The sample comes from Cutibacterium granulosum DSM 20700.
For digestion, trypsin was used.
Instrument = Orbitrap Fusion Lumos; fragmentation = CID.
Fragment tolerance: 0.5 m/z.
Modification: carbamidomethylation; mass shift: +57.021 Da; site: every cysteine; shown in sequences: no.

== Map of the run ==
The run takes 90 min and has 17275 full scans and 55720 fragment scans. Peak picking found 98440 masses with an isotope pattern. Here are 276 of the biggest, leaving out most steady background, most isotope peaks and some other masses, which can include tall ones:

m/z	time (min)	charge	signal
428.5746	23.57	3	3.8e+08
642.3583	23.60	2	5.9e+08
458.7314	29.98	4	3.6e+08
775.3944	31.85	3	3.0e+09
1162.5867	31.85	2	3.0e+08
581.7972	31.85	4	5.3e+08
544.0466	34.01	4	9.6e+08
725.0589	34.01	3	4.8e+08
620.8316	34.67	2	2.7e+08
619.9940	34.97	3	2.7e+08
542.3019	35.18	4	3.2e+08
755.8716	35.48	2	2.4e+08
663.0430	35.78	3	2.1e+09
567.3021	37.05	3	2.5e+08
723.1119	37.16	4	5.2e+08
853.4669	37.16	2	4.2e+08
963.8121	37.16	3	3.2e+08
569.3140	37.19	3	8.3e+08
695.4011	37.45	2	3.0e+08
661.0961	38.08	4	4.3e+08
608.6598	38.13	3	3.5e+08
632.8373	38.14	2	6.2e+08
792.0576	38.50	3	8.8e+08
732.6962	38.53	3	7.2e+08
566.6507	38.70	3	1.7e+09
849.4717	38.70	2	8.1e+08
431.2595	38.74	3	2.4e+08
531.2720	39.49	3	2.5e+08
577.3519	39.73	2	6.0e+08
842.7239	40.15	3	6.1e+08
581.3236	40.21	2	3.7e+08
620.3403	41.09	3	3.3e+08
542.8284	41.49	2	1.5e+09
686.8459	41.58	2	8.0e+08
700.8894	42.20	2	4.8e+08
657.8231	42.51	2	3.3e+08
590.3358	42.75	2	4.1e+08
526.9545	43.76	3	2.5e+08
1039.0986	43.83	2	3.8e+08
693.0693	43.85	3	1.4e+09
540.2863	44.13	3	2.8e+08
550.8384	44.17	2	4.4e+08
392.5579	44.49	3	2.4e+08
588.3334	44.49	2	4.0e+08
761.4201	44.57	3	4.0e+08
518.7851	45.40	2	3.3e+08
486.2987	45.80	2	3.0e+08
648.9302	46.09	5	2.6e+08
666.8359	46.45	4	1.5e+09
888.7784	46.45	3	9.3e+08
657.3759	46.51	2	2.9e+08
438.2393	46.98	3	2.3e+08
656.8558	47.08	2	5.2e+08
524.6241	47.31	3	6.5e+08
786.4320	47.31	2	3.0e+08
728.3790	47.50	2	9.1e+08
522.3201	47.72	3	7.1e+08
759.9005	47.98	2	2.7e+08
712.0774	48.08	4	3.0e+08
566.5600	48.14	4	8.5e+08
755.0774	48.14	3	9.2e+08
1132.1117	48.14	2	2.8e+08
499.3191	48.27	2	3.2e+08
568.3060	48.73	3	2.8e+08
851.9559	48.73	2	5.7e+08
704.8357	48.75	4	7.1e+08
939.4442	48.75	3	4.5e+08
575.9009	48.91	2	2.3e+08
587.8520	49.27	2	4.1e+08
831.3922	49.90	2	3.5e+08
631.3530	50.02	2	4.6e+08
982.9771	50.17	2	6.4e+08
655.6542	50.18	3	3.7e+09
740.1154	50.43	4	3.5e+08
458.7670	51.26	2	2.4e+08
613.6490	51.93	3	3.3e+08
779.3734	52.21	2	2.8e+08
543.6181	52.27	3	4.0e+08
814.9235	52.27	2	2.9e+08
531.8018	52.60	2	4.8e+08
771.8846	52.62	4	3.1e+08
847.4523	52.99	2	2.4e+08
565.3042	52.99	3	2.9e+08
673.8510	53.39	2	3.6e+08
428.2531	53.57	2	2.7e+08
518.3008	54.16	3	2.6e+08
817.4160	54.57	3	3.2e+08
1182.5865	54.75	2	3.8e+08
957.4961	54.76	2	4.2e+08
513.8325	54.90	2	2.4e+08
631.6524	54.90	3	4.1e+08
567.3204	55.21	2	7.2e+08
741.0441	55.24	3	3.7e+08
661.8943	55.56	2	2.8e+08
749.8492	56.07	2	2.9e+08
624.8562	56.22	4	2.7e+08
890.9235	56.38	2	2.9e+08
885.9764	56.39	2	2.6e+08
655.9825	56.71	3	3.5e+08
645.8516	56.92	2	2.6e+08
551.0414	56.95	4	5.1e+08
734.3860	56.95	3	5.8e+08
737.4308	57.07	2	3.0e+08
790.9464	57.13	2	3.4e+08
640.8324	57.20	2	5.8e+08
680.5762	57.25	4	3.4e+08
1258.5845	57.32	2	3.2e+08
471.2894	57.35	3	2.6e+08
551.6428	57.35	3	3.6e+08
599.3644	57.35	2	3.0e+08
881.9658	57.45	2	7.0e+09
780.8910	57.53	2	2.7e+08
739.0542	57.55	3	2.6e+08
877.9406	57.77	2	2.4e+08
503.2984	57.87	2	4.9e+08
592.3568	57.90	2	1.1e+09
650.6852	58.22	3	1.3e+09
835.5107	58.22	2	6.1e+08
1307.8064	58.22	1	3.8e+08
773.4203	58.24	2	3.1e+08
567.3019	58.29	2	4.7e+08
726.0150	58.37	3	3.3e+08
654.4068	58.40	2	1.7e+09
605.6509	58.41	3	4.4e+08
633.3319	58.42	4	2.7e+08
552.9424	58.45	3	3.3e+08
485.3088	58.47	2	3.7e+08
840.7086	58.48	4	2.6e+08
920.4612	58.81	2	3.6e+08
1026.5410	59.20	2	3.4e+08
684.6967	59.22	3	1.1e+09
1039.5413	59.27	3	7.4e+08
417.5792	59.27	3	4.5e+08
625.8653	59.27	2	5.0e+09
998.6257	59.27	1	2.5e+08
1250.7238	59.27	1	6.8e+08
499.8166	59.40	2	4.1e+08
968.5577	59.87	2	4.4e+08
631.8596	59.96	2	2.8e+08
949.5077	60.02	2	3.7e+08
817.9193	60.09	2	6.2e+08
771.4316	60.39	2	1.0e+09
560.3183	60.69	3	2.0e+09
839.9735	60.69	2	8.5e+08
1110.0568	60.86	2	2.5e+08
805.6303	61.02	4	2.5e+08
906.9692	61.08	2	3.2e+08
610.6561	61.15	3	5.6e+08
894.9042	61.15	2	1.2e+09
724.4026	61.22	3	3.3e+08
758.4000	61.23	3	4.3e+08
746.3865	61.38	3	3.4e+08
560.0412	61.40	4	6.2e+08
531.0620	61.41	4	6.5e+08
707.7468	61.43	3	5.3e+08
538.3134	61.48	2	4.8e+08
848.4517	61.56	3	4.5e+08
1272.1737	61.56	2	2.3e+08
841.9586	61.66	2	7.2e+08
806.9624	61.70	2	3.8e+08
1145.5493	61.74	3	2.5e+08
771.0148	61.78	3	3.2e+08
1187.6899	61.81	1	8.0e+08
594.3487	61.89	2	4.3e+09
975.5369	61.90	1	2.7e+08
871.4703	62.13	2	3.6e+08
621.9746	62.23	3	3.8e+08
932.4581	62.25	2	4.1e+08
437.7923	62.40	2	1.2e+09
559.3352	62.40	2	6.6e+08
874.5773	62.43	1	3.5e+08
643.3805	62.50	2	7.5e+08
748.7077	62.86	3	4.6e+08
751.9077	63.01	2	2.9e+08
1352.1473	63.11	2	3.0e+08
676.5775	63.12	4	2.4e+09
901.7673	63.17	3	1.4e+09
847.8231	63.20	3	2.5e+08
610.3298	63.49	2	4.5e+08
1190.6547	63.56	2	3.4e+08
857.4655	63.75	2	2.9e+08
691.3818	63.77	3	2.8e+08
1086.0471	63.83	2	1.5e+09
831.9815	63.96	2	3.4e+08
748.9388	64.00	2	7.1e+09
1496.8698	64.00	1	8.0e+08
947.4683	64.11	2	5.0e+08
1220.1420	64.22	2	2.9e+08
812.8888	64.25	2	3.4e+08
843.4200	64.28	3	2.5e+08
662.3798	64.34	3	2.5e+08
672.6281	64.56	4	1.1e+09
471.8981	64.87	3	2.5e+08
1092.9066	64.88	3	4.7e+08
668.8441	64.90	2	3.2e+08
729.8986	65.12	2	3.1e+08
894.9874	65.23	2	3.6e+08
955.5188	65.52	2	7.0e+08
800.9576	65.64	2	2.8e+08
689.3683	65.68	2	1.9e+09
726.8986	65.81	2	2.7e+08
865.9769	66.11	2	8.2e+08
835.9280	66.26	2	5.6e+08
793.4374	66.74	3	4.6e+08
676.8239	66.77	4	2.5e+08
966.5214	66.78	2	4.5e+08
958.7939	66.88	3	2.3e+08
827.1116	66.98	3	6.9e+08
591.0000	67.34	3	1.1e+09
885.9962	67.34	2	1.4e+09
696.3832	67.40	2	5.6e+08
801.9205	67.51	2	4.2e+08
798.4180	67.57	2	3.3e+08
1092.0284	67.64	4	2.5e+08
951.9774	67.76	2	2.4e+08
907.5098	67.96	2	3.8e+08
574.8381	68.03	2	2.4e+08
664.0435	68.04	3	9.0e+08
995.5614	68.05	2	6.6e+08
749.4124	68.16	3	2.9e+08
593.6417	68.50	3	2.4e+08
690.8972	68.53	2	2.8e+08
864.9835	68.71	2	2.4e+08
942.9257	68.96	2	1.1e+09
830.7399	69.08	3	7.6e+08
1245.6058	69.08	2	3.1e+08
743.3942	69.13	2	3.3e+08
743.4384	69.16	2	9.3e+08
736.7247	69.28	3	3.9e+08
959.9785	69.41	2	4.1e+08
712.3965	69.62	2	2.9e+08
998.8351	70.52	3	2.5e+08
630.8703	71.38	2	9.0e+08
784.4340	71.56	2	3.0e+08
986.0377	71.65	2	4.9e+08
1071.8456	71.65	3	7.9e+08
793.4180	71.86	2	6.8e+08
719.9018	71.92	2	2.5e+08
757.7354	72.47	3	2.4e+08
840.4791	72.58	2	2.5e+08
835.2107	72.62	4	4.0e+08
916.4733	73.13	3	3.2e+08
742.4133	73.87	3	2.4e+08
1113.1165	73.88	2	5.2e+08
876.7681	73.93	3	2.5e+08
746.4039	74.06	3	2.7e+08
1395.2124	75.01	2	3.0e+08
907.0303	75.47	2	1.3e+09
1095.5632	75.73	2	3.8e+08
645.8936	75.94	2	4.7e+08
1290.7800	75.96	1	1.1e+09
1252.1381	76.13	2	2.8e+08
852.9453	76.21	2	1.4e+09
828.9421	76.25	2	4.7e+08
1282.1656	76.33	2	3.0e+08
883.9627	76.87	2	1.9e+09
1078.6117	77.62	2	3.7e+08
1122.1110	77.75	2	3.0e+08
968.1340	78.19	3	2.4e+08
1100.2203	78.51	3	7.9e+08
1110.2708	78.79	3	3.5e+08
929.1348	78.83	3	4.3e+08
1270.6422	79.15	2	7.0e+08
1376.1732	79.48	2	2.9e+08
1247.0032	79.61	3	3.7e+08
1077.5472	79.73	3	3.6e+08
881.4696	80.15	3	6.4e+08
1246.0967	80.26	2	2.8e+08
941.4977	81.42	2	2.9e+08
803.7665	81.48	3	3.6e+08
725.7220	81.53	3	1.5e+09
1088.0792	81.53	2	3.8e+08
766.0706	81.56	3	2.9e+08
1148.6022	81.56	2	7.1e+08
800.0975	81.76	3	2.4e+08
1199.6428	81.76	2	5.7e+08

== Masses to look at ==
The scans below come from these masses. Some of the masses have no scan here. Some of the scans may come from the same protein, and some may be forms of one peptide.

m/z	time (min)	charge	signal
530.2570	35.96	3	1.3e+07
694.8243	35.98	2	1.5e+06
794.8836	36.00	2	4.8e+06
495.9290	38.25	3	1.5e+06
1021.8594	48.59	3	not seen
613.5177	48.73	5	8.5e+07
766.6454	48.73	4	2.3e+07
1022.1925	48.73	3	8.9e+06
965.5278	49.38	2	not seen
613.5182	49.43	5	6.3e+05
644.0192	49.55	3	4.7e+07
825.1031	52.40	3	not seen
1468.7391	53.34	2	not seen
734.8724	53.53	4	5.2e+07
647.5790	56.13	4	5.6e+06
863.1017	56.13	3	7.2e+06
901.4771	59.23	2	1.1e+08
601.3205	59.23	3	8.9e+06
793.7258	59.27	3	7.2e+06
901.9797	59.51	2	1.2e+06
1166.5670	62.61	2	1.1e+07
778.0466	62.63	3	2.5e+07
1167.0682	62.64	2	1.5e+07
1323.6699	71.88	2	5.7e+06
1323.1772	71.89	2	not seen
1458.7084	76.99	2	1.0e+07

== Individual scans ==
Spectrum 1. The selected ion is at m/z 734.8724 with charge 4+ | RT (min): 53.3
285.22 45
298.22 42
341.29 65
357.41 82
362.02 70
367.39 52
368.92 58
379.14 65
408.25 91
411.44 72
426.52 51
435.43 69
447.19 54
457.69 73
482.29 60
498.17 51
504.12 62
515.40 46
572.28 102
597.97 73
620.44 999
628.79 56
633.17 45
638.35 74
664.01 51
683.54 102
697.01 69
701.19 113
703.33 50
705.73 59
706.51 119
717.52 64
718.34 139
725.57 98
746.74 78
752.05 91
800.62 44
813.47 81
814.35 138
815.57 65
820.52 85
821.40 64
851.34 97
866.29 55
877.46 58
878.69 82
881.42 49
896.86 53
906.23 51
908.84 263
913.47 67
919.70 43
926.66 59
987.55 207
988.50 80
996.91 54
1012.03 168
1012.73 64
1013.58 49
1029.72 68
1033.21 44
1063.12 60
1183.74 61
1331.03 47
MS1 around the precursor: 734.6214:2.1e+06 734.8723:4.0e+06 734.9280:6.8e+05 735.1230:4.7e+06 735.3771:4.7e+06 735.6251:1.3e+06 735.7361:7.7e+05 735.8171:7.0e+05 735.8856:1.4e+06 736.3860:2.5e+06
Putative IDs:
  LVGVQWHPEVHHSESGQDVLEHFLR with an M+1 precursor, probable
From: GMP synthase [glutamine-hydrolyzing] (guaA, U1GDI8)
Interpreted peaks:
y4	572.28
b6	683.54
y5	701.19
y19(3+)	752.05
y6	814.35
b7	820.52
y23(3+)	908.84
y7	913.47
b18(2+)	1012.03

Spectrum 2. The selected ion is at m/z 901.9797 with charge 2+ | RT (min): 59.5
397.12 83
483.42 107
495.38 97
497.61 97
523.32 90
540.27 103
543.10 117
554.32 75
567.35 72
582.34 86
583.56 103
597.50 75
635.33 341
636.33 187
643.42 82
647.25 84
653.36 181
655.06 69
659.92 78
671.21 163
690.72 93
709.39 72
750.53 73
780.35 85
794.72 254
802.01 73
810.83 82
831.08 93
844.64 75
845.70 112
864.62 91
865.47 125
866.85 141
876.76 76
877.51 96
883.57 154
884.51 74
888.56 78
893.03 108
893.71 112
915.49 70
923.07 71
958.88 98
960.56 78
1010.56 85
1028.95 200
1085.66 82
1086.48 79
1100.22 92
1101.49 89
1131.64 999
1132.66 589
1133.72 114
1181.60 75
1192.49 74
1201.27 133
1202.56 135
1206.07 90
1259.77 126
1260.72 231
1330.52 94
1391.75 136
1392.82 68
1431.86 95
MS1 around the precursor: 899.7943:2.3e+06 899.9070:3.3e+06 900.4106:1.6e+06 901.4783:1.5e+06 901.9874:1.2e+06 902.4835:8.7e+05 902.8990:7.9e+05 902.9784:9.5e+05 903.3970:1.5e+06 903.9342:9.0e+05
Putative IDs:
  VLASTAGAPVAAFENLDR with an M+1 precursor, probable
From: GMP synthase [glutamine-hydrolyzing] (guaA, U1GDI8)
Interpreted peaks:
b6	543.10
b7-H2O	582.34
a8	643.42
b8-H2O	653.36
b8	671.21
b9-H2O	750.53
y7	864.62
y10	1131.64
y10 13C	1132.66
y11	1202.56
y12	1259.77
y13	1330.52
y14	1431.86

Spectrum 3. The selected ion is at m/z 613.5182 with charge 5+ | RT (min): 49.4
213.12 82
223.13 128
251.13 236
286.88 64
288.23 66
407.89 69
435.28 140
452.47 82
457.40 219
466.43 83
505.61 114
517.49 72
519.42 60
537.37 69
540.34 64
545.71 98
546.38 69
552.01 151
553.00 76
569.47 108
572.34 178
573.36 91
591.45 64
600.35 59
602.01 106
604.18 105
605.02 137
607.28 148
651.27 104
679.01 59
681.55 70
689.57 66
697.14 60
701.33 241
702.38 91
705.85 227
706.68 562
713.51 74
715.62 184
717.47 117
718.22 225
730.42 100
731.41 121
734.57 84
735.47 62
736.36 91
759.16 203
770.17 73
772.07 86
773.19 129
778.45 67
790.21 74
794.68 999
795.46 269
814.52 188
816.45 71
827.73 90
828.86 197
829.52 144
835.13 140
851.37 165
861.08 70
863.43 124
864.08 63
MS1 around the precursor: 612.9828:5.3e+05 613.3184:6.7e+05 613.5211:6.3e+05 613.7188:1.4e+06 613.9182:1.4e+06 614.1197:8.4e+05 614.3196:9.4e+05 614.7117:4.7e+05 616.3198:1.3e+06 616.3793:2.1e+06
Putative IDs:
  KLVGVQWHPEVHHSESGQDVLEHFLR, probable
From: GMP synthase [glutamine-hydrolyzing] (guaA, U1GDI8)
Interpreted peaks:
y4(2+)	286.88
y2	288.23
y6(2+)	407.89
y3	435.28
y7(2+)	457.40
y4	572.34
y10(2+) or b6-H2O	607.28
y5	701.33
y5 13C	702.38
b12(2+)	705.85
y13(2+)	759.16
y6	814.52
y14(2+)	827.73

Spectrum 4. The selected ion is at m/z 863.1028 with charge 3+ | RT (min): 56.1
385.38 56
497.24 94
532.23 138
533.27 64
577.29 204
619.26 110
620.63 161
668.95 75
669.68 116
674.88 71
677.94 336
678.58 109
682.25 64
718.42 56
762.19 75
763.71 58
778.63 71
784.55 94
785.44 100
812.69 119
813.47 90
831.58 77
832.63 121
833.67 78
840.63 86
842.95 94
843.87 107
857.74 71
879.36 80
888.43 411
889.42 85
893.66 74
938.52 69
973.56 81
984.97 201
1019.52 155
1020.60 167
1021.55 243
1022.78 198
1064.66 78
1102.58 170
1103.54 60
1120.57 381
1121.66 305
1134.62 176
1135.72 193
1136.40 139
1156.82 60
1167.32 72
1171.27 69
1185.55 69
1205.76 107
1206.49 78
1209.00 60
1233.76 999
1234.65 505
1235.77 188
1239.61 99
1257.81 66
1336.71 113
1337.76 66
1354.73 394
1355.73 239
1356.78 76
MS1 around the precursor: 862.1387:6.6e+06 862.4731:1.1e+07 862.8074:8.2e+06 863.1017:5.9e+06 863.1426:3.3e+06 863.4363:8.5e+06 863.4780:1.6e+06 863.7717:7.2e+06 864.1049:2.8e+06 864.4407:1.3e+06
Putative IDs:
  VREASVYSEIVPHTMPVDDMLAK, confident
From: GMP synthase [glutamine-hydrolyzing] (guaA, U1GDI8)
Interpreted peaks:
b3	385.38
y5	577.29
y12-H2O(2+)	668.95
y12(2+)	677.94
y13-H2O(2+)	718.42
y8	888.43
y8 13C	889.42
y17(2+)	973.56
y9	1019.52
b9	1021.55
y10	1120.57
y10 13C	1121.66
b10	1134.62
b21(2+)	1185.55
b11	1233.76
b11 13C	1234.65
y11-H2O	1239.61
y12-H2O	1336.71
y12-H2O 13C	1337.76
y12	1354.73
y12 13C	1355.73

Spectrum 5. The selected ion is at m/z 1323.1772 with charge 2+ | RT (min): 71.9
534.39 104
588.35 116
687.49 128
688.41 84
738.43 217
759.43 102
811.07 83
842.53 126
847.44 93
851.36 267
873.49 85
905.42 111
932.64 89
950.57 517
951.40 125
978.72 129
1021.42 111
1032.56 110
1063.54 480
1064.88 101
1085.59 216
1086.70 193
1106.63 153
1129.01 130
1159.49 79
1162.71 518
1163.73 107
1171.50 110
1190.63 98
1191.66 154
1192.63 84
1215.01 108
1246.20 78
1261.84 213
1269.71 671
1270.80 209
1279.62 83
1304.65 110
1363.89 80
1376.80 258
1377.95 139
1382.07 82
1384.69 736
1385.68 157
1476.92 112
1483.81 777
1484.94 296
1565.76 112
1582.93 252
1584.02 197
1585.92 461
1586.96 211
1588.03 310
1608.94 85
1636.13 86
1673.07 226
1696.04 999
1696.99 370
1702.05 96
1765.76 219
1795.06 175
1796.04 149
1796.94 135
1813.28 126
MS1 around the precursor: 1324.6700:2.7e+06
Putative IDs:
  MEQPHDLVLVVDYGAQYSQLIAR, confident
From: GMP synthase [glutamine-hydrolyzing] (guaA, U1GDI8)
Interpreted peaks:
y6	687.49
b6	738.43
b7	851.36
b8	950.57
b8 13C	951.40
y8	978.72
y9-NH3	1032.56
b9	1063.54
y10	1106.63
b10	1162.71
b10 13C	1163.73
b11	1261.84
y11	1269.71
y11 13C	1270.80
b12	1376.80
b12 13C	1377.95
y12	1384.69
y12 13C	1385.68
y13	1483.81
y13 13C	1484.94
y14	1582.93
y14 13C	1584.02
y15	1696.04
y15 13C	1696.99
y16	1795.06

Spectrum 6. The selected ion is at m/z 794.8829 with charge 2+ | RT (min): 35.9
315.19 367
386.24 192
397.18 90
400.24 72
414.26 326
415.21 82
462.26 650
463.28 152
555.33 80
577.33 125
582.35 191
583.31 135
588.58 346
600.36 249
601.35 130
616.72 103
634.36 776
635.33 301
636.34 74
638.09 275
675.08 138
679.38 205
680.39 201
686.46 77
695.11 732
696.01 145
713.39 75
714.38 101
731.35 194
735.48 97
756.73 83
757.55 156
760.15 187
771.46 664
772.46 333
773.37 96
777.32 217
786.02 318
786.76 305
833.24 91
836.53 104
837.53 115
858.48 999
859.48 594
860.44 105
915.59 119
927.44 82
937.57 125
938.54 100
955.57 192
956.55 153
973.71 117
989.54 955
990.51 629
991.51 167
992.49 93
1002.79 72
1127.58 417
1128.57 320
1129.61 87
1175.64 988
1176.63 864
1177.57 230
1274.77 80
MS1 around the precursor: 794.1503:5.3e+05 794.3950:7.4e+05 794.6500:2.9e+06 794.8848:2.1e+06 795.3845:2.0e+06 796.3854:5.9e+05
Putative IDs:
  SINVWMSHGDSVTR, confident
From: GMP synthase [glutamine-hydrolyzing] (guaA, U1GDI8)
Interpreted peaks:
b3	315.19
y7(2+) or a4	386.24
b4-NH3	397.18
b4	414.26
b4 13C	415.21
y4	462.26
y4 13C	463.28
y5	577.33
b5-H2O	582.35
y10(2+)	588.58
b5	600.36
b5 13C	601.35
y6	634.36
y6 13C	635.33
y11(2+)	638.09
y12(2+)	695.11
b6-H2O	713.39
b6-NH3	714.38
b6	731.35
y7	771.46
y7 13C	772.46
prec-H2O(2+)	786.02
prec-NH3(2+)	786.76
y8	858.48
y8 13C	859.48
b8-H2O	937.57
b8	955.57
y9	989.54
y9 13C	990.51
b10	1127.58
b10 13C	1128.57
y10	1175.64
y10 13C	1176.63
y11	1274.77

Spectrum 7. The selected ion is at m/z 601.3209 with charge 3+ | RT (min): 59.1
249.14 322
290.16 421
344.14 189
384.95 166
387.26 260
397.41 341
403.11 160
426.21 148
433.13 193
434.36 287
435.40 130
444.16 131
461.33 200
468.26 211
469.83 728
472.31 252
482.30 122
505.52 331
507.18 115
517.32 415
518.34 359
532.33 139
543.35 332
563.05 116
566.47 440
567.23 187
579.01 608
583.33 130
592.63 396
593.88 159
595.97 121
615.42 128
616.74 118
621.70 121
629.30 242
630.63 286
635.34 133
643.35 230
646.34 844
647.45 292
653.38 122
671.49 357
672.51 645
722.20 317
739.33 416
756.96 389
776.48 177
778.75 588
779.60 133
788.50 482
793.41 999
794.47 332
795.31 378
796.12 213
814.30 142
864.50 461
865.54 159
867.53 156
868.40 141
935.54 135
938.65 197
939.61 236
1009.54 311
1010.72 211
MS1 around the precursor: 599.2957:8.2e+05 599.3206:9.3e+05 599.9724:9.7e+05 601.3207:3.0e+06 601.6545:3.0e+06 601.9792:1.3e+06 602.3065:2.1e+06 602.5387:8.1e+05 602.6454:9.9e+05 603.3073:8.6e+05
Putative IDs:
  VLASTAGAPVAAFENLDR, confident
From: GMP synthase [glutamine-hydrolyzing] (guaA, U1GDI8)
Interpreted peaks:
y2	290.16
b9(2+)	384.95
y6(2+)	397.41
y3	403.11
b10(2+)	434.36
y8(2+)	468.26
b11(2+)	469.83
b5	472.31
b12(2+)	505.52
y4	517.32
b6	543.35
y10(2+)	566.47
b13(2+)	579.01
y5-NH3	629.30
y12(2+)	630.63
b14(2+)	643.35
y5	646.34
y5 13C	647.45
b8-H2O	653.38
b8	671.49
b16(2+)	756.96
y6	793.41
y6 13C	794.47
y16(2+)	795.31
y7	864.50
y7 13C	865.54
b10	867.53
y8	935.54
b11	938.65
b12	1009.54
b12 13C	1010.72

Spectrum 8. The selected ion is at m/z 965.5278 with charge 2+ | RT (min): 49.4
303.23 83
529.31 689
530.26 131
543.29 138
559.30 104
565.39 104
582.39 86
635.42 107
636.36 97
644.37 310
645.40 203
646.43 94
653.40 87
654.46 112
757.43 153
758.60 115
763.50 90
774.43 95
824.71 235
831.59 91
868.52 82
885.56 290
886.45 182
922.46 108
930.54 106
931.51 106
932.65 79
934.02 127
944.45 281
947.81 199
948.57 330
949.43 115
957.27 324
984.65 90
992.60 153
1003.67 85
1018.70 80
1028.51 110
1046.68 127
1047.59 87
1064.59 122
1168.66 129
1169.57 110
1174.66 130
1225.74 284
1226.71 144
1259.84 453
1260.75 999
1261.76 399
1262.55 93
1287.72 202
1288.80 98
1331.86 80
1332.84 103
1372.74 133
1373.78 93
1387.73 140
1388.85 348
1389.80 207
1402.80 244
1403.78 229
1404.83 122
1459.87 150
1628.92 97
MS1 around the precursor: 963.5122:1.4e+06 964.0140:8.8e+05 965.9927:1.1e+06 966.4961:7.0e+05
Compared with scan 7, this peptide measures about 128.10 Da heavier. The peaks in common include scan 7's b6. Moved by the same mass: scan 7's y5 to 774.43 (y6 here), y7 to 992.60 (y8 here).
Putative IDs:
  VLASTAGAPVAAFENLDRK, probable
From: GMP synthase [glutamine-hydrolyzing] (guaA, U1GDI8)
Interpreted peaks:
y2	303.23
b6	543.29
b7-H2O	582.39
b8-H2O	653.40
y6-NH3	757.43
y6	774.43
y8	992.60
y11	1259.84
y13	1387.73
y16-H2O	1628.92

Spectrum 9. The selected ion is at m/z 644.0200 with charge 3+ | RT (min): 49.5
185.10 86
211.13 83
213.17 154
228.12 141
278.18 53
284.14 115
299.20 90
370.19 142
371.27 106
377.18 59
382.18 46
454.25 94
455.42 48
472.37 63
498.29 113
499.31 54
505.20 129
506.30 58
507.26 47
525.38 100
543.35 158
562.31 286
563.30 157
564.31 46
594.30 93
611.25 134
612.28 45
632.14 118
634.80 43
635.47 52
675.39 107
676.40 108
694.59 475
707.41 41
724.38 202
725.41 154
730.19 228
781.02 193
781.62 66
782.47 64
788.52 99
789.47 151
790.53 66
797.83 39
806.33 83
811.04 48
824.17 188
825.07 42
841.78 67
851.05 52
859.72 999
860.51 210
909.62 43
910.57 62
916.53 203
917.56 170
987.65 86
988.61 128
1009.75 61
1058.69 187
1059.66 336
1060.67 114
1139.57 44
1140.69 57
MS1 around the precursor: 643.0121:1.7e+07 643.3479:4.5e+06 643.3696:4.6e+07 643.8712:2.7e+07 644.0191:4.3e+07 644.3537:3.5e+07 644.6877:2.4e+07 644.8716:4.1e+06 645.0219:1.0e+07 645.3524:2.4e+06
Relative to scan 7, this peptide measures about 128.10 Da heavier. Shared peaks include scan 7's b5, b6, b12 and b12(2+). Shifted by that mass, divided by the ion's charge: that scan's y12(2+) to 694.59 (y13(2+) here), y16(2+) to 859.72 (y17(2+) here).
Putative IDs:
  VLASTAGAPVAAFENLDRK, probable
From: GMP synthase [glutamine-hydrolyzing] (guaA, U1GDI8)
Interpreted peaks:
a2	185.10
b2	213.17
b3	284.14
b5-H2O	454.25
b5	472.37
b12(2+)	505.20
b6-H2O	525.38
b6	543.35
y18(3+)	611.25
y13(2+)	694.59
y14(2+)	730.19
y16(2+)	824.17
y17(2+)	859.72
b12	1009.75

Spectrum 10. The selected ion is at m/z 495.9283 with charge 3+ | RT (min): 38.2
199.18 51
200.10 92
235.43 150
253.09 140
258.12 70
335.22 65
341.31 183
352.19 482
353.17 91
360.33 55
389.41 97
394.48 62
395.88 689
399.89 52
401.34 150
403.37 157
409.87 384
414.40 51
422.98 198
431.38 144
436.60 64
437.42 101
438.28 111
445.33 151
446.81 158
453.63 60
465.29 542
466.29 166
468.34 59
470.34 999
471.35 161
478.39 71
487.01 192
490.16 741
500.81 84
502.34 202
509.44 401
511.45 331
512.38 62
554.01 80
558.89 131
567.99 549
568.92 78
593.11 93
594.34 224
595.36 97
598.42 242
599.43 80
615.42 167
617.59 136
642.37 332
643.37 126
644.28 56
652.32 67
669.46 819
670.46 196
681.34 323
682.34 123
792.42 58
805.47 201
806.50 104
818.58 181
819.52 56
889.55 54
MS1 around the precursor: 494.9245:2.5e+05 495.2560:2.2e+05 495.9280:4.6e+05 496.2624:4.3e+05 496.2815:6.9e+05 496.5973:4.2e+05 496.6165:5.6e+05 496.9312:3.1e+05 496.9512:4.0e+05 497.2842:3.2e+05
Putative IDs:
  VREASVYSEIVPH, confident
From: GMP synthase [glutamine-hydrolyzing] (guaA, U1GDI8)
Interpreted peaks:
y2	253.09
y6(2+)	341.31
y3	352.19
y3 13C	353.17
b7(2+)	403.37
y7(2+)	422.98
b8(2+)	446.81
y4	465.29
y4 13C	466.29
prec-H2O(3+)	490.16
b9-H2O(2+)	502.34
b9(2+)	511.45
b10-H2O(2+)	558.89
b10(2+)	567.99
y5	594.34
y5 13C	595.36
b11(2+)	617.59
b6	642.37
b6 13C	643.37
y6	681.34
y6 13C	682.34
b7	805.47
b7 13C	806.50

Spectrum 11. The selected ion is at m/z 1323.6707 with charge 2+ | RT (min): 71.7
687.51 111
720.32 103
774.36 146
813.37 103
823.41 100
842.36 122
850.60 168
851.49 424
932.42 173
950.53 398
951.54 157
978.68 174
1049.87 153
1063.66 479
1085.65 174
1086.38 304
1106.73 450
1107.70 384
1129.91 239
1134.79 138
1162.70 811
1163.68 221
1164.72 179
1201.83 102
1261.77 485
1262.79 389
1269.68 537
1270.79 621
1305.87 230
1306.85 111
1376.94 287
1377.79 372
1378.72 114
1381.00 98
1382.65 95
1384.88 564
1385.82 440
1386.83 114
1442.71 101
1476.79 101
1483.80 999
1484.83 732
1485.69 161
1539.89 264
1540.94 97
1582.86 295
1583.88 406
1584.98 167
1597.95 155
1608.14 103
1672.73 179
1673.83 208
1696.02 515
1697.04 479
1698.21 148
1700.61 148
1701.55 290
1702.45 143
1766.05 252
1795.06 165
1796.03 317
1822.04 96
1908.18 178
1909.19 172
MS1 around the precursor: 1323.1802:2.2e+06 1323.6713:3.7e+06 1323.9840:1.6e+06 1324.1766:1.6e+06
Putative IDs:
  MEQPHDLVLVVDYGAQYSQLIAR with an M+1 precursor, likely
From: GMP synthase [glutamine-hydrolyzing] (guaA, U1GDI8), if the peptide is right
Interpreted peaks:
y6	687.51
b6-H2O	720.32
a7	823.41
y7	850.60
b7	851.49
b8	950.53
b8 13C	951.54
y8	978.68
b9	1063.66
y10	1106.73
y10 13C	1107.70
a10	1134.79
b10	1162.70
b10 13C	1163.68
b11	1261.77
b11 13C	1262.79
y11	1269.68
b12	1376.94
y12	1384.88
y12 13C	1385.82
y13	1483.80
y13 13C	1484.83
b13	1539.89
b13 13C	1540.94
y14	1582.86
y15	1696.02
y15 13C	1697.04
y16	1795.06
b16	1796.03
y17	1908.18
y17 13C	1909.19

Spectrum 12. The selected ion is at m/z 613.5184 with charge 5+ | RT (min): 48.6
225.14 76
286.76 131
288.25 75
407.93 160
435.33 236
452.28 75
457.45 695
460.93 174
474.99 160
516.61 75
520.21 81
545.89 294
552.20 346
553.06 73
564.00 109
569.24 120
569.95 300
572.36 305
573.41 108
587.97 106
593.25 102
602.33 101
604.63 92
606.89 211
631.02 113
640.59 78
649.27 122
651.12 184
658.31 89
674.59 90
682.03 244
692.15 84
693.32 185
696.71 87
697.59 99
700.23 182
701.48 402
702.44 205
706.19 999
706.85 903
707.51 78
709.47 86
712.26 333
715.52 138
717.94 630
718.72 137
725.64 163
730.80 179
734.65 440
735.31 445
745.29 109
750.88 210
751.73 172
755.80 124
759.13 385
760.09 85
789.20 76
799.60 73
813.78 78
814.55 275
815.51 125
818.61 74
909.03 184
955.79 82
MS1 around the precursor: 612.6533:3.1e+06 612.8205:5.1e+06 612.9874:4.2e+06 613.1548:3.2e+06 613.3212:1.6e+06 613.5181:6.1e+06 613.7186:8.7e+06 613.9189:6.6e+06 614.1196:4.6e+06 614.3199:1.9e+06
The same precursor as scan 3. Recurring here: scan 3's y3, y4, y4(2+), y5, y6, y6(2+), y7(2+) and y13(2+).
Putative IDs:
  KLVGVQWHPEVHHSESGQDVLEHFLR, confident
From: GMP synthase [glutamine-hydrolyzing] (guaA, U1GDI8)
Interpreted peaks:
b2-NH3	225.14
y4(2+)	286.76
y2	288.25
y6(2+)	407.93
y3	435.33
y7(2+)	457.45
b8(2+)	474.99
y14(3+)	552.20
y4	572.36
y4 13C	573.41
b10(2+)	587.97
y11(2+)	651.12
y5	701.48
y5 13C	702.44
b12(2+) or y18(3+)	706.19
y12(2+)	715.52
b19(3+)	717.94
y13(2+)	759.13
y6	814.55
y6 13C	815.51

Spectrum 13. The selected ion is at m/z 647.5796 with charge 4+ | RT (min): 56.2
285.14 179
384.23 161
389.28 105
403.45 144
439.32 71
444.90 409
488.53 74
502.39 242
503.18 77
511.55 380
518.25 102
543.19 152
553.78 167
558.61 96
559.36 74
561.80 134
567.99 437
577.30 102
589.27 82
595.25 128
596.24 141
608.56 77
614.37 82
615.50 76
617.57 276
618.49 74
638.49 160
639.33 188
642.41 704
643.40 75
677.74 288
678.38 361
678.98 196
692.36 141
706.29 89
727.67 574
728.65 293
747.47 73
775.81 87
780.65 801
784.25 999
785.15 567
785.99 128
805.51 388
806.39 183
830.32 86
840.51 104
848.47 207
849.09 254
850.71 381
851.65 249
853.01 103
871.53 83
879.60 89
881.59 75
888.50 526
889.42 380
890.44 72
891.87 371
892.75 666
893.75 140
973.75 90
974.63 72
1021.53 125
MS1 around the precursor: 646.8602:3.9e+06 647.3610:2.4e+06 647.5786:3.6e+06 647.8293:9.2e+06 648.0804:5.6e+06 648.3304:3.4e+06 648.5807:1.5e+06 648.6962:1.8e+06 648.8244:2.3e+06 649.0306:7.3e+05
The same neutral mass as scan 4, in a different charge state and at about the same time. The peaks in common include that scan's b9, y5, y8, y12(2+) and y17(2+).
Putative IDs:
  VREASVYSEIVPHTMPVDDMLAK, confident
From: GMP synthase [glutamine-hydrolyzing] (guaA, U1GDI8)
Interpreted peaks:
b7(2+)	403.45
b4-NH3	439.32
y8(2+)	444.90
b9(2+)	511.55
b5	543.19
b10(2+)	567.99
y5	577.30
y16(3+)	595.25
b11-H2O(2+)	608.56
b11(2+)	617.57
b6	642.41
b6 13C	643.40
y12(2+)	677.74
y6	692.36
y13(2+)	727.67
y14(2+)	784.25
b7	805.51
b7 13C	806.39
y22(3+)	830.32
y15(2+)	848.47
b15(2+)	850.71
y8-NH3	871.53
y8	888.50
y8 13C	889.42
y16(2+)	891.87
y17(2+)	973.75
b9	1021.53

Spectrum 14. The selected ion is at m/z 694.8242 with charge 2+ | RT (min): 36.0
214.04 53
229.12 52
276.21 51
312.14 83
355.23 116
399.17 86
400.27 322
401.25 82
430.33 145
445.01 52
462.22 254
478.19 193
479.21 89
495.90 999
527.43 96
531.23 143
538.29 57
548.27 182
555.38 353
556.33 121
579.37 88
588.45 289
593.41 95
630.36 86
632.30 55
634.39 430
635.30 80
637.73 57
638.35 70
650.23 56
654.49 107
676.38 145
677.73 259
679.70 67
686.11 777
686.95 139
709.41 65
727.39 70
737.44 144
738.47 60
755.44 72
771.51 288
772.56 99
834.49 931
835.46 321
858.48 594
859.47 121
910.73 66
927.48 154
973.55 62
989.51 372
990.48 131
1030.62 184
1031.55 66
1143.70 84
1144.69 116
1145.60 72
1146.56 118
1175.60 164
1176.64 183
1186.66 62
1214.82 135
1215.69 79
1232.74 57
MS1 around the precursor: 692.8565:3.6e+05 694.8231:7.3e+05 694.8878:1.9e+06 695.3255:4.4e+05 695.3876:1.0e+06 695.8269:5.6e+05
Compared with scan 6, this peptide measures about 200.12 Da lighter. The two peak together, so the shorter may have broken off the longer in the ion source. Recurring here: scan 6's y4, y6, y7, y8, y9, y10 and y10(2+). Moved by the same mass: that scan's b4 to 214.04 (b2 here), b5 to 400.27 (b3 here), b6 to 531.23 (b4 here), b8 to 755.44 (b6 here), b10 to 927.48 (b8 here).
Putative IDs:
  NVWMSHGDSVTR, confident
From: GMP synthase [glutamine-hydrolyzing] (guaA, U1GDI8)
Interpreted peaks:
b2	214.04
y2	276.21
b3	400.27
b3 13C	401.25
y4	462.22
b4	531.23
y10-H2O(2+)	579.37
y10(2+)	588.45
y6	634.39
y6 13C	635.30
prec-H2O(2+)	686.11
a6	727.39
b6-H2O	737.44
b6	755.44
y7	771.51
y7 13C	772.56
y8	858.48
y8 13C	859.47
b8	927.48
y9	989.51
y9 13C	990.48
y10	1175.60
a11	1186.66

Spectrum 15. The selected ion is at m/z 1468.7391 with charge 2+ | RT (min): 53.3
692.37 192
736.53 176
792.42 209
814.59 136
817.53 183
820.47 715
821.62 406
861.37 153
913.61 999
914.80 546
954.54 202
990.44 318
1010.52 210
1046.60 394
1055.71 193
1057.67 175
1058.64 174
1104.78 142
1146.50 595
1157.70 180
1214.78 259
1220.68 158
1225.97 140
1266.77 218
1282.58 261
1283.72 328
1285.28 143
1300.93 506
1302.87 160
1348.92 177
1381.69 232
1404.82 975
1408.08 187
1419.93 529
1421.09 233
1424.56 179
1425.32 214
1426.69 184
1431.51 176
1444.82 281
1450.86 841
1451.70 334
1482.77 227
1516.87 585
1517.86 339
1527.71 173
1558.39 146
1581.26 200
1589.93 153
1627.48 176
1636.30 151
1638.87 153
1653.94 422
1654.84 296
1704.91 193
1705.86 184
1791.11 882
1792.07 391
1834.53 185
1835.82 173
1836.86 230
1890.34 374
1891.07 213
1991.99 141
Putative IDs:
  LVGVQWHPEVHHSESGQDVLEHFLR with an M+1 precursor, probable
From: GMP synthase [glutamine-hydrolyzing] (guaA, U1GDI8)
Interpreted peaks:
y6	814.59
b7	820.47
b7 13C	821.62
y7	913.61
y7 13C	914.80
b9	1046.60
b11 or y11-H2O	1282.58
y11	1300.93
b12	1419.93
b12 13C	1421.09
y13	1516.87
y13 13C	1517.86
y14	1653.94
y14 13C	1654.84
b15-H2O	1704.91
b15-H2O 13C	1705.86
y15	1791.11
y15 13C	1792.07
y16	1890.34
b17-NH3	1891.07

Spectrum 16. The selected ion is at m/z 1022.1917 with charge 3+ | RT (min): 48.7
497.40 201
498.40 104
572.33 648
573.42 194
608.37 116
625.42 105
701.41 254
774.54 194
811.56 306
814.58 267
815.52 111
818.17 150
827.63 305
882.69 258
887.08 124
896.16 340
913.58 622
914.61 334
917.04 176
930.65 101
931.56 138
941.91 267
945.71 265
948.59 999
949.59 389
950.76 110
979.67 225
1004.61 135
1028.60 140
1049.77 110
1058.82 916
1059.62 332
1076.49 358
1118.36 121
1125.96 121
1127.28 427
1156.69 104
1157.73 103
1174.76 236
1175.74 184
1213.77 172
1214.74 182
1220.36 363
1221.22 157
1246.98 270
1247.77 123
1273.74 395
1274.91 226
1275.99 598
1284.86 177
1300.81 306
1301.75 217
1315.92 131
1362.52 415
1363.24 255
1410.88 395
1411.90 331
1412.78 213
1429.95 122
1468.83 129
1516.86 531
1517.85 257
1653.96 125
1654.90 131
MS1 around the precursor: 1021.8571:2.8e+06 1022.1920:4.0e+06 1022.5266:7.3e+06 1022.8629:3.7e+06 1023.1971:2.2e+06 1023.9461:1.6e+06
Relative to scan 12, this peptide measures about 1.00 Da heavier. Recurring here: that scan's y4, y5 and y6.
Putative IDs:
  KLVGVQWHPEVHHSESGQ(+0.98)DVLEHFLR, likely
  KLVGVQWHPEVHHSESGQDVLEHFLR with an M+1 precursor, unlikely
From: GMP synthase [glutamine-hydrolyzing] (guaA, U1GDI8)
Interpreted peaks, assuming the first:
b5	497.40
y4	572.33
y4 13C	573.42
b6	625.42
y5	701.41
b13(2+)	774.54
b7	811.56
y6	814.58
y6 13C	815.52
b14(2+)	818.17
b15(2+)	882.69
y7	913.58
y7 13C	914.61
b16-H2O(2+)	917.04
b8-H2O	930.65
b8-NH3	931.56
y24(3+)	941.91
b8	948.59
b8 13C	949.59
y25(3+)	979.67
y8	1028.60
y18(2+)	1058.82
b19(2+)	1076.49
b20(2+)	1125.96
b10-H2O	1156.69
b10	1174.76
b10 13C	1175.74
y10	1214.74
y20(2+)	1220.36
b11	1273.74
b11 13C	1274.91
y21(2+)	1284.86
y11	1301.75
b23(2+)	1315.92
y23(2+)	1362.52
b12	1410.88
b12 13C	1411.90
y25(2+)	1468.83

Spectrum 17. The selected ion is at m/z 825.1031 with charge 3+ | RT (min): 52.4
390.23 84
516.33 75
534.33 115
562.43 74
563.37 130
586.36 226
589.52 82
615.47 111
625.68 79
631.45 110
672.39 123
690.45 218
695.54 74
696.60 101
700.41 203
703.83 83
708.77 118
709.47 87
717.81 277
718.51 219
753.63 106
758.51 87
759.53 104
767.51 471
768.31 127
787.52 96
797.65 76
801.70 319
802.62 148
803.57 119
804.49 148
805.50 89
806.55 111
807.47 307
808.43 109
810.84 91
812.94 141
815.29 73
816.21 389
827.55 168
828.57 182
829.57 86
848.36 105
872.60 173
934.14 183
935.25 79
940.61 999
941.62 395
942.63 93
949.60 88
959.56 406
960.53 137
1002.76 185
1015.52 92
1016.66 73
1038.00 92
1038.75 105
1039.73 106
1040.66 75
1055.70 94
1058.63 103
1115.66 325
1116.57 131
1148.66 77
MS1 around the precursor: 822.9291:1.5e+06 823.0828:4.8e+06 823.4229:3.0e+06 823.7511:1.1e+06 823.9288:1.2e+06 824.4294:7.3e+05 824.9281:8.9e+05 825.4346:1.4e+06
Putative IDs:
  LATIAHGDGVCTTHVPIDVDLIR, confident
From: ArsR family transcriptional regulator (H641_00237, U1GP45)
Interpreted peaks:
b8(2+)	390.23
y4	516.33
y5	615.47
b14(2+)	717.81
b15(2+)	767.51
b16(2+)	816.21
b17(2+)	872.60
y17(2+)	934.14
y8	940.61
y8 13C	941.62
y18(2+)	1002.76
y19(2+)	1038.00
y9	1039.73
y9 13C	1040.66

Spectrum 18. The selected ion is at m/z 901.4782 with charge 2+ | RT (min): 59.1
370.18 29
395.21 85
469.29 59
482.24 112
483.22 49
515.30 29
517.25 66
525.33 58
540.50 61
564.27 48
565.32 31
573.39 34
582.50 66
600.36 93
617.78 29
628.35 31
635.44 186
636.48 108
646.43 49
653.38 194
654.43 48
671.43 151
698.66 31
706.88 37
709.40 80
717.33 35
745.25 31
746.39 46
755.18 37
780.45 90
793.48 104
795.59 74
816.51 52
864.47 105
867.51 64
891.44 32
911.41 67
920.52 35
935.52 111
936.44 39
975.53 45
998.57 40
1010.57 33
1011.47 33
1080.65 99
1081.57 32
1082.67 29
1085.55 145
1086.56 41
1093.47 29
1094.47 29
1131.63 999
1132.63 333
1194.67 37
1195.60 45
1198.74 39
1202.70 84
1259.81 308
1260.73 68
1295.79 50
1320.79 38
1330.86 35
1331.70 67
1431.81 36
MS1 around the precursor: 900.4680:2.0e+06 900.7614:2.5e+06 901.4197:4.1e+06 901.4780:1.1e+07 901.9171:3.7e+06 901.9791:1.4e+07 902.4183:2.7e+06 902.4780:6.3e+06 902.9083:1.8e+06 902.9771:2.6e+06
Same neutral mass as scan 7, at another charge and at about the same time. The peaks in common include scan 7's b8, b10, y4, y5, y6, y7, y8 and y16(2+).
Putative IDs:
  VLASTAGAPVAAFENLDR, confident
From: GMP synthase [glutamine-hydrolyzing] (guaA, U1GDI8)
Interpreted peaks:
a6	515.30
y4	517.25
b6-H2O	525.33
b7-H2O	582.50
b7	600.36
y5-H2O	628.35
y5	646.43
b8-H2O	653.38
b8	671.43
y6	793.48
y16(2+)	795.59
y7	864.47
b10	867.51
b11-H2O	920.52
y8	935.52
y8 13C	936.44
y10	1131.63
y10 13C	1132.63
y11	1202.70
y12	1259.81
y12 13C	1260.73
y13	1330.86
y14	1431.81

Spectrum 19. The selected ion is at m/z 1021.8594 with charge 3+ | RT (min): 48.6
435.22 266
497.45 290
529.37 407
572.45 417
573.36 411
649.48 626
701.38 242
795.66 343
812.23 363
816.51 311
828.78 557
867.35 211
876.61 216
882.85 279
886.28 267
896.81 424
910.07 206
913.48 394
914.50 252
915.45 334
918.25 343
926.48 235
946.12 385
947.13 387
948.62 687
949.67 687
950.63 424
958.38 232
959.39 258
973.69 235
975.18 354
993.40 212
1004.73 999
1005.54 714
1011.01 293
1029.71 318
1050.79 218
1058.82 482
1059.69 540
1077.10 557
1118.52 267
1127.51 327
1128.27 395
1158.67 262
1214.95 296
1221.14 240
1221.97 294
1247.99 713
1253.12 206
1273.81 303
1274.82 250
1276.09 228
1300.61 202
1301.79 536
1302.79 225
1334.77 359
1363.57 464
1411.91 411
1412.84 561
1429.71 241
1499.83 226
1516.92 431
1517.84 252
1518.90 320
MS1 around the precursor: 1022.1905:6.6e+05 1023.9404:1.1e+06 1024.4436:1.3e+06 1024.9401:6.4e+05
The same neutral mass as scan 12, at another charge and at about the same time. The peaks in common include scan 12's y3, y4 and y5.
Putative IDs:
  KLVGVQWHPEVHHSESGQDVLEHFLR, probable
From: GMP synthase [glutamine-hydrolyzing] (guaA, U1GDI8)
Interpreted peaks:
y3	435.22
b5	497.45
y4	572.45
y5	701.38
b15(2+)	882.85
y7	913.48
y7 13C	914.50
b8	948.62
y18(2+)	1058.82
y19(2+)	1127.51
b11	1273.81
b11 13C	1274.82
y11	1300.61
y24(2+)	1411.91
y12	1429.71
y13-NH3	1499.83
y13	1516.92
y13 13C	1517.84

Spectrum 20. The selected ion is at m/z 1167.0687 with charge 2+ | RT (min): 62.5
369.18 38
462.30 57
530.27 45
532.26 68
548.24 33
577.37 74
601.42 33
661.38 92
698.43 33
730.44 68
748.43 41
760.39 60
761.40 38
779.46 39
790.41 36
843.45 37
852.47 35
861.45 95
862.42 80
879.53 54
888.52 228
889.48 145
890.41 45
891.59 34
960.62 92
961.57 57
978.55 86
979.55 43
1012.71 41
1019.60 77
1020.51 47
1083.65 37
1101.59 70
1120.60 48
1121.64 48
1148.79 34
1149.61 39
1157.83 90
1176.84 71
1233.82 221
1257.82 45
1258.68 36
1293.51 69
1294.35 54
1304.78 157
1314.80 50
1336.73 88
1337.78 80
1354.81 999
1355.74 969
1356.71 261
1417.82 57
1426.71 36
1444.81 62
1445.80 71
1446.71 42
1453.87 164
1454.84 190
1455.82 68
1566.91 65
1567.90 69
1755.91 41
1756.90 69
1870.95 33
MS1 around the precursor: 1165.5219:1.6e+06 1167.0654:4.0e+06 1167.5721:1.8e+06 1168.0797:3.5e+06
Putative IDs:
  EASVYSEIVPHTMPVDDMLAK with an M+1 precursor, confident
From: GMP synthase [glutamine-hydrolyzing] (guaA, U1GDI8)
Interpreted peaks:
b4-H2O	369.18
y4	462.30
b5-H2O	532.26
y5	577.37
b7-H2O	748.43
b8-H2O	861.45
b8	879.53
y8	888.52
y8 13C	889.48
b9-H2O	960.62
b9	978.55
b9 13C	979.55
y9	1019.60
y9 13C	1020.51
y10	1120.60
prec-H2O(2+)	1157.83
y11	1257.82
y11 13C	1258.68
y12-H2O	1336.73
y12	1354.81
y12 13C	1355.74
b13-H2O	1426.71
b13	1444.81
b13 13C	1445.80
y13	1453.87
y14	1566.91
y14 13C	1567.90
b16	1755.91
b17	1870.95

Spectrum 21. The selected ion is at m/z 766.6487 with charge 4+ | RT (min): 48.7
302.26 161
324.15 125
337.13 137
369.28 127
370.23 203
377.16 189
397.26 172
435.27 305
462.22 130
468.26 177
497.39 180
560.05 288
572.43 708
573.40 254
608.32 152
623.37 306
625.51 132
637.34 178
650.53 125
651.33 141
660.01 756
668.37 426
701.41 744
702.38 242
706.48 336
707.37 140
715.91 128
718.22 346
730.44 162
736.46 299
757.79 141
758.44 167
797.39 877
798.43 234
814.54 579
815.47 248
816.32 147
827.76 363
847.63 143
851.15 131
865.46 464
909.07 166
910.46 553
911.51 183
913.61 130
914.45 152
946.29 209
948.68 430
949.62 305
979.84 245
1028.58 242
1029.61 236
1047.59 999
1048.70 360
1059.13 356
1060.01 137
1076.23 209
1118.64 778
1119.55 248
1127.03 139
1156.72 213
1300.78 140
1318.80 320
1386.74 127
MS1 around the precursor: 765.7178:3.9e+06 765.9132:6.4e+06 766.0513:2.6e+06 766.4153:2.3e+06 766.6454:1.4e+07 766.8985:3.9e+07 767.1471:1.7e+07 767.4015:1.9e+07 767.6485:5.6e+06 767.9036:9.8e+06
The same neutral mass as scan 19, at another charge and at about the same time. The peaks in common include scan 19's b5, b8, y3, y4, y5, y7, y11 and y19(2+).
Putative IDs:
  KLVGVQWHPEVHHSESGQDVLEHFLR, confident
From: GMP synthase [glutamine-hydrolyzing] (guaA, U1GDI8)
Interpreted peaks:
y3	435.27
b5	497.39
y4	572.43
y4 13C	573.40
b6	625.51
y5	701.41
y5 13C	702.38
y6	814.54
y6 13C	815.47
y14(2+)	827.76
y7	913.61
b8	948.68
b8 13C	949.62
y8	1028.58
b19(2+)	1076.23
y19(2+)	1127.03
y9	1156.72
y11	1300.78

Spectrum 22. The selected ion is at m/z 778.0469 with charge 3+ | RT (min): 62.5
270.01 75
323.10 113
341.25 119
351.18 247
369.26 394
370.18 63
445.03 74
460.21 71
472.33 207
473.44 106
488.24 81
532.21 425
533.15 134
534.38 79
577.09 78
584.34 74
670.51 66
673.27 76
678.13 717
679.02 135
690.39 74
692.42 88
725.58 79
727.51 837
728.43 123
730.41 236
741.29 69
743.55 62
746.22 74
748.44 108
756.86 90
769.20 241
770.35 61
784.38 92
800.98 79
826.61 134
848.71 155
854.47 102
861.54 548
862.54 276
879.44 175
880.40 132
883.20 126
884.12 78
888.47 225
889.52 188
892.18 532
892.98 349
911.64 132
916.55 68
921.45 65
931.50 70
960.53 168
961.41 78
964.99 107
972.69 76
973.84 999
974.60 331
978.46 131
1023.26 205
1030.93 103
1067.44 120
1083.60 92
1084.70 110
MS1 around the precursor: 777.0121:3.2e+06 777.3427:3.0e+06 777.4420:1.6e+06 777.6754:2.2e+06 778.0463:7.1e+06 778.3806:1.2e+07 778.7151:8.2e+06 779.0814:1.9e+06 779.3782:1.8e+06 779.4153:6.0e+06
Compared with scan 4, the neutral mass is about 255.17 Da lighter. Recurring here: scan 4's y8, y12(2+) and y17(2+). Shifted by that mass: scan 4's b10 to 879.44 (b8 here), b11 to 978.46 (b9 here).
Putative IDs:
  EASVYSEIVPHTMPVDDMLAK, confident
From: GMP synthase [glutamine-hydrolyzing] (guaA, U1GDI8)
Interpreted peaks:
b4-H2O	369.26
b4-H2O 13C	370.18
b5-H2O	532.21
b5-H2O 13C	533.15
y12(2+)	678.13
y6	692.42
y13(2+)	727.51
y14(2+)	784.38
y15(2+)	848.71
b8-H2O	861.54
b8-H2O 13C	862.54
b8	879.44
y8	888.47
y16(2+)	892.18
b9-H2O	960.53
b9-H2O 13C	961.41
y17(2+)	973.84
b9	978.46
y18(2+)	1023.26
b20-H2O(2+)	1084.70

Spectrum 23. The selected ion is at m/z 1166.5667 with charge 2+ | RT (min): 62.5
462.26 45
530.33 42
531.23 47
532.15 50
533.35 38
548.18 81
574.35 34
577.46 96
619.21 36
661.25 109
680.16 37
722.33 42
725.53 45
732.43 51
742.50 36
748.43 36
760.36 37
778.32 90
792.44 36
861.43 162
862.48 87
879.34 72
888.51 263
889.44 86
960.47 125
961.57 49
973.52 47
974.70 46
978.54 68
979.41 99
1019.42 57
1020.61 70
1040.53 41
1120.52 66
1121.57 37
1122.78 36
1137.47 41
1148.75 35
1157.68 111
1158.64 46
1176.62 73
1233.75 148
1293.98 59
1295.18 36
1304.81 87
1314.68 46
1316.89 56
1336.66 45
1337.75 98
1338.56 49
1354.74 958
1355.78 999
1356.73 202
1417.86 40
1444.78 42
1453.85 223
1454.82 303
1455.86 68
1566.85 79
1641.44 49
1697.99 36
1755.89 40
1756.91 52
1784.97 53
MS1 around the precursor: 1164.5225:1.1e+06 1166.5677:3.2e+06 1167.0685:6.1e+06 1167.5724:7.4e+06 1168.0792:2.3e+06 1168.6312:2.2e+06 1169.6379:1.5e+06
The same neutral mass as scan 22, at another charge and at about the same time. The peaks in common include that scan's b8, b9, y8 and y17(2+).
Putative IDs:
  EASVYSEIVPHTMPVDDMLAK, probable
From: GMP synthase [glutamine-hydrolyzing] (guaA, U1GDI8)
Interpreted peaks:
y4	462.26
y5	577.46
b7-H2O	748.43
b8-H2O	861.43
b8-H2O 13C	862.48
b8	879.34
y8	888.51
y8 13C	889.44
b9-H2O	960.47
b9-H2O 13C	961.57
y17(2+)	973.52
b9	978.54
y9	1019.42
y10	1120.52
y10 13C	1121.57
prec-H2O(2+)	1157.68
y12-H2O	1336.66
y12-NH3	1337.75
y12-NH3 13C	1338.56
y12	1354.74
y12 13C	1355.78
b13	1444.78
y13	1453.85
y14	1566.85
b16	1755.89
b16 13C	1756.91

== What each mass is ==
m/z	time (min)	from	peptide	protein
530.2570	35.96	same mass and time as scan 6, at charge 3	SINVWMSHGDSVTR	guaA
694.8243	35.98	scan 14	NVWMSHGDSVTR	guaA
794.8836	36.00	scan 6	SINVWMSHGDSVTR	guaA
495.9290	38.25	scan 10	VREASVYSEIVPH	guaA
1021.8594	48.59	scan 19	KLVGVQWHPEVHHSESGQDVLEHFLR	guaA
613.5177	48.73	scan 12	KLVGVQWHPEVHHSESGQDVLEHFLR	guaA
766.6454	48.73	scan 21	KLVGVQWHPEVHHSESGQDVLEHFLR	guaA
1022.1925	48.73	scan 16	KLVGVQWHPEVHHSESGQ(+0.98)DVLEHFLR (modification uncertain)	guaA
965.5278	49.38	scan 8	VLASTAGAPVAAFENLDRK	guaA
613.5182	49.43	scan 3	KLVGVQWHPEVHHSESGQDVLEHFLR	guaA
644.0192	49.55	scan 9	VLASTAGAPVAAFENLDRK	guaA
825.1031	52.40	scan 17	LATIAHGDGVCTTHVPIDVDLIR	ArsR family transcriptional regulator (U1GP45)
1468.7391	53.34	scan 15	LVGVQWHPEVHHSESGQDVLEHFLR with an M+1 precursor	guaA
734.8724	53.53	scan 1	LVGVQWHPEVHHSESGQDVLEHFLR with an M+1 precursor	guaA
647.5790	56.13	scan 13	VREASVYSEIVPHTMPVDDMLAK	guaA
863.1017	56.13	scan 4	VREASVYSEIVPHTMPVDDMLAK	guaA
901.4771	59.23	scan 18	VLASTAGAPVAAFENLDR	guaA
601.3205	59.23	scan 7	VLASTAGAPVAAFENLDR	guaA
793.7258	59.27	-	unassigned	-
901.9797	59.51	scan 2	VLASTAGAPVAAFENLDR with an M+1 precursor	guaA
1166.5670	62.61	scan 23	EASVYSEIVPHTMPVDDMLAK	guaA
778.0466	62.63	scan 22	EASVYSEIVPHTMPVDDMLAK	guaA
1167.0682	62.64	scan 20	EASVYSEIVPHTMPVDDMLAK with an M+1 precursor	guaA
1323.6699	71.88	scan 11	MEQPHDLVLVVDYGAQYSQLIAR with an M+1 precursor (uncertain)	guaA, if the peptide is right
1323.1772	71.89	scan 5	MEQPHDLVLVVDYGAQYSQLIAR	guaA
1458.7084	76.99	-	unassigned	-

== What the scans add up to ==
- Scans 1, 2, 3, 4, 5, 6, 7, 8, 9, 10, 12, 13, 14, 15, 16, 18, 19, 20, 21, 22 and 23: 10 peptides of GMP synthase [glutamine-hydrolyzing] (guaA, U1GDI8). These scans cover residues 1-23, 25-47, 126-139 and 146-189 of its 517 residues. Scan 11 may belong here too.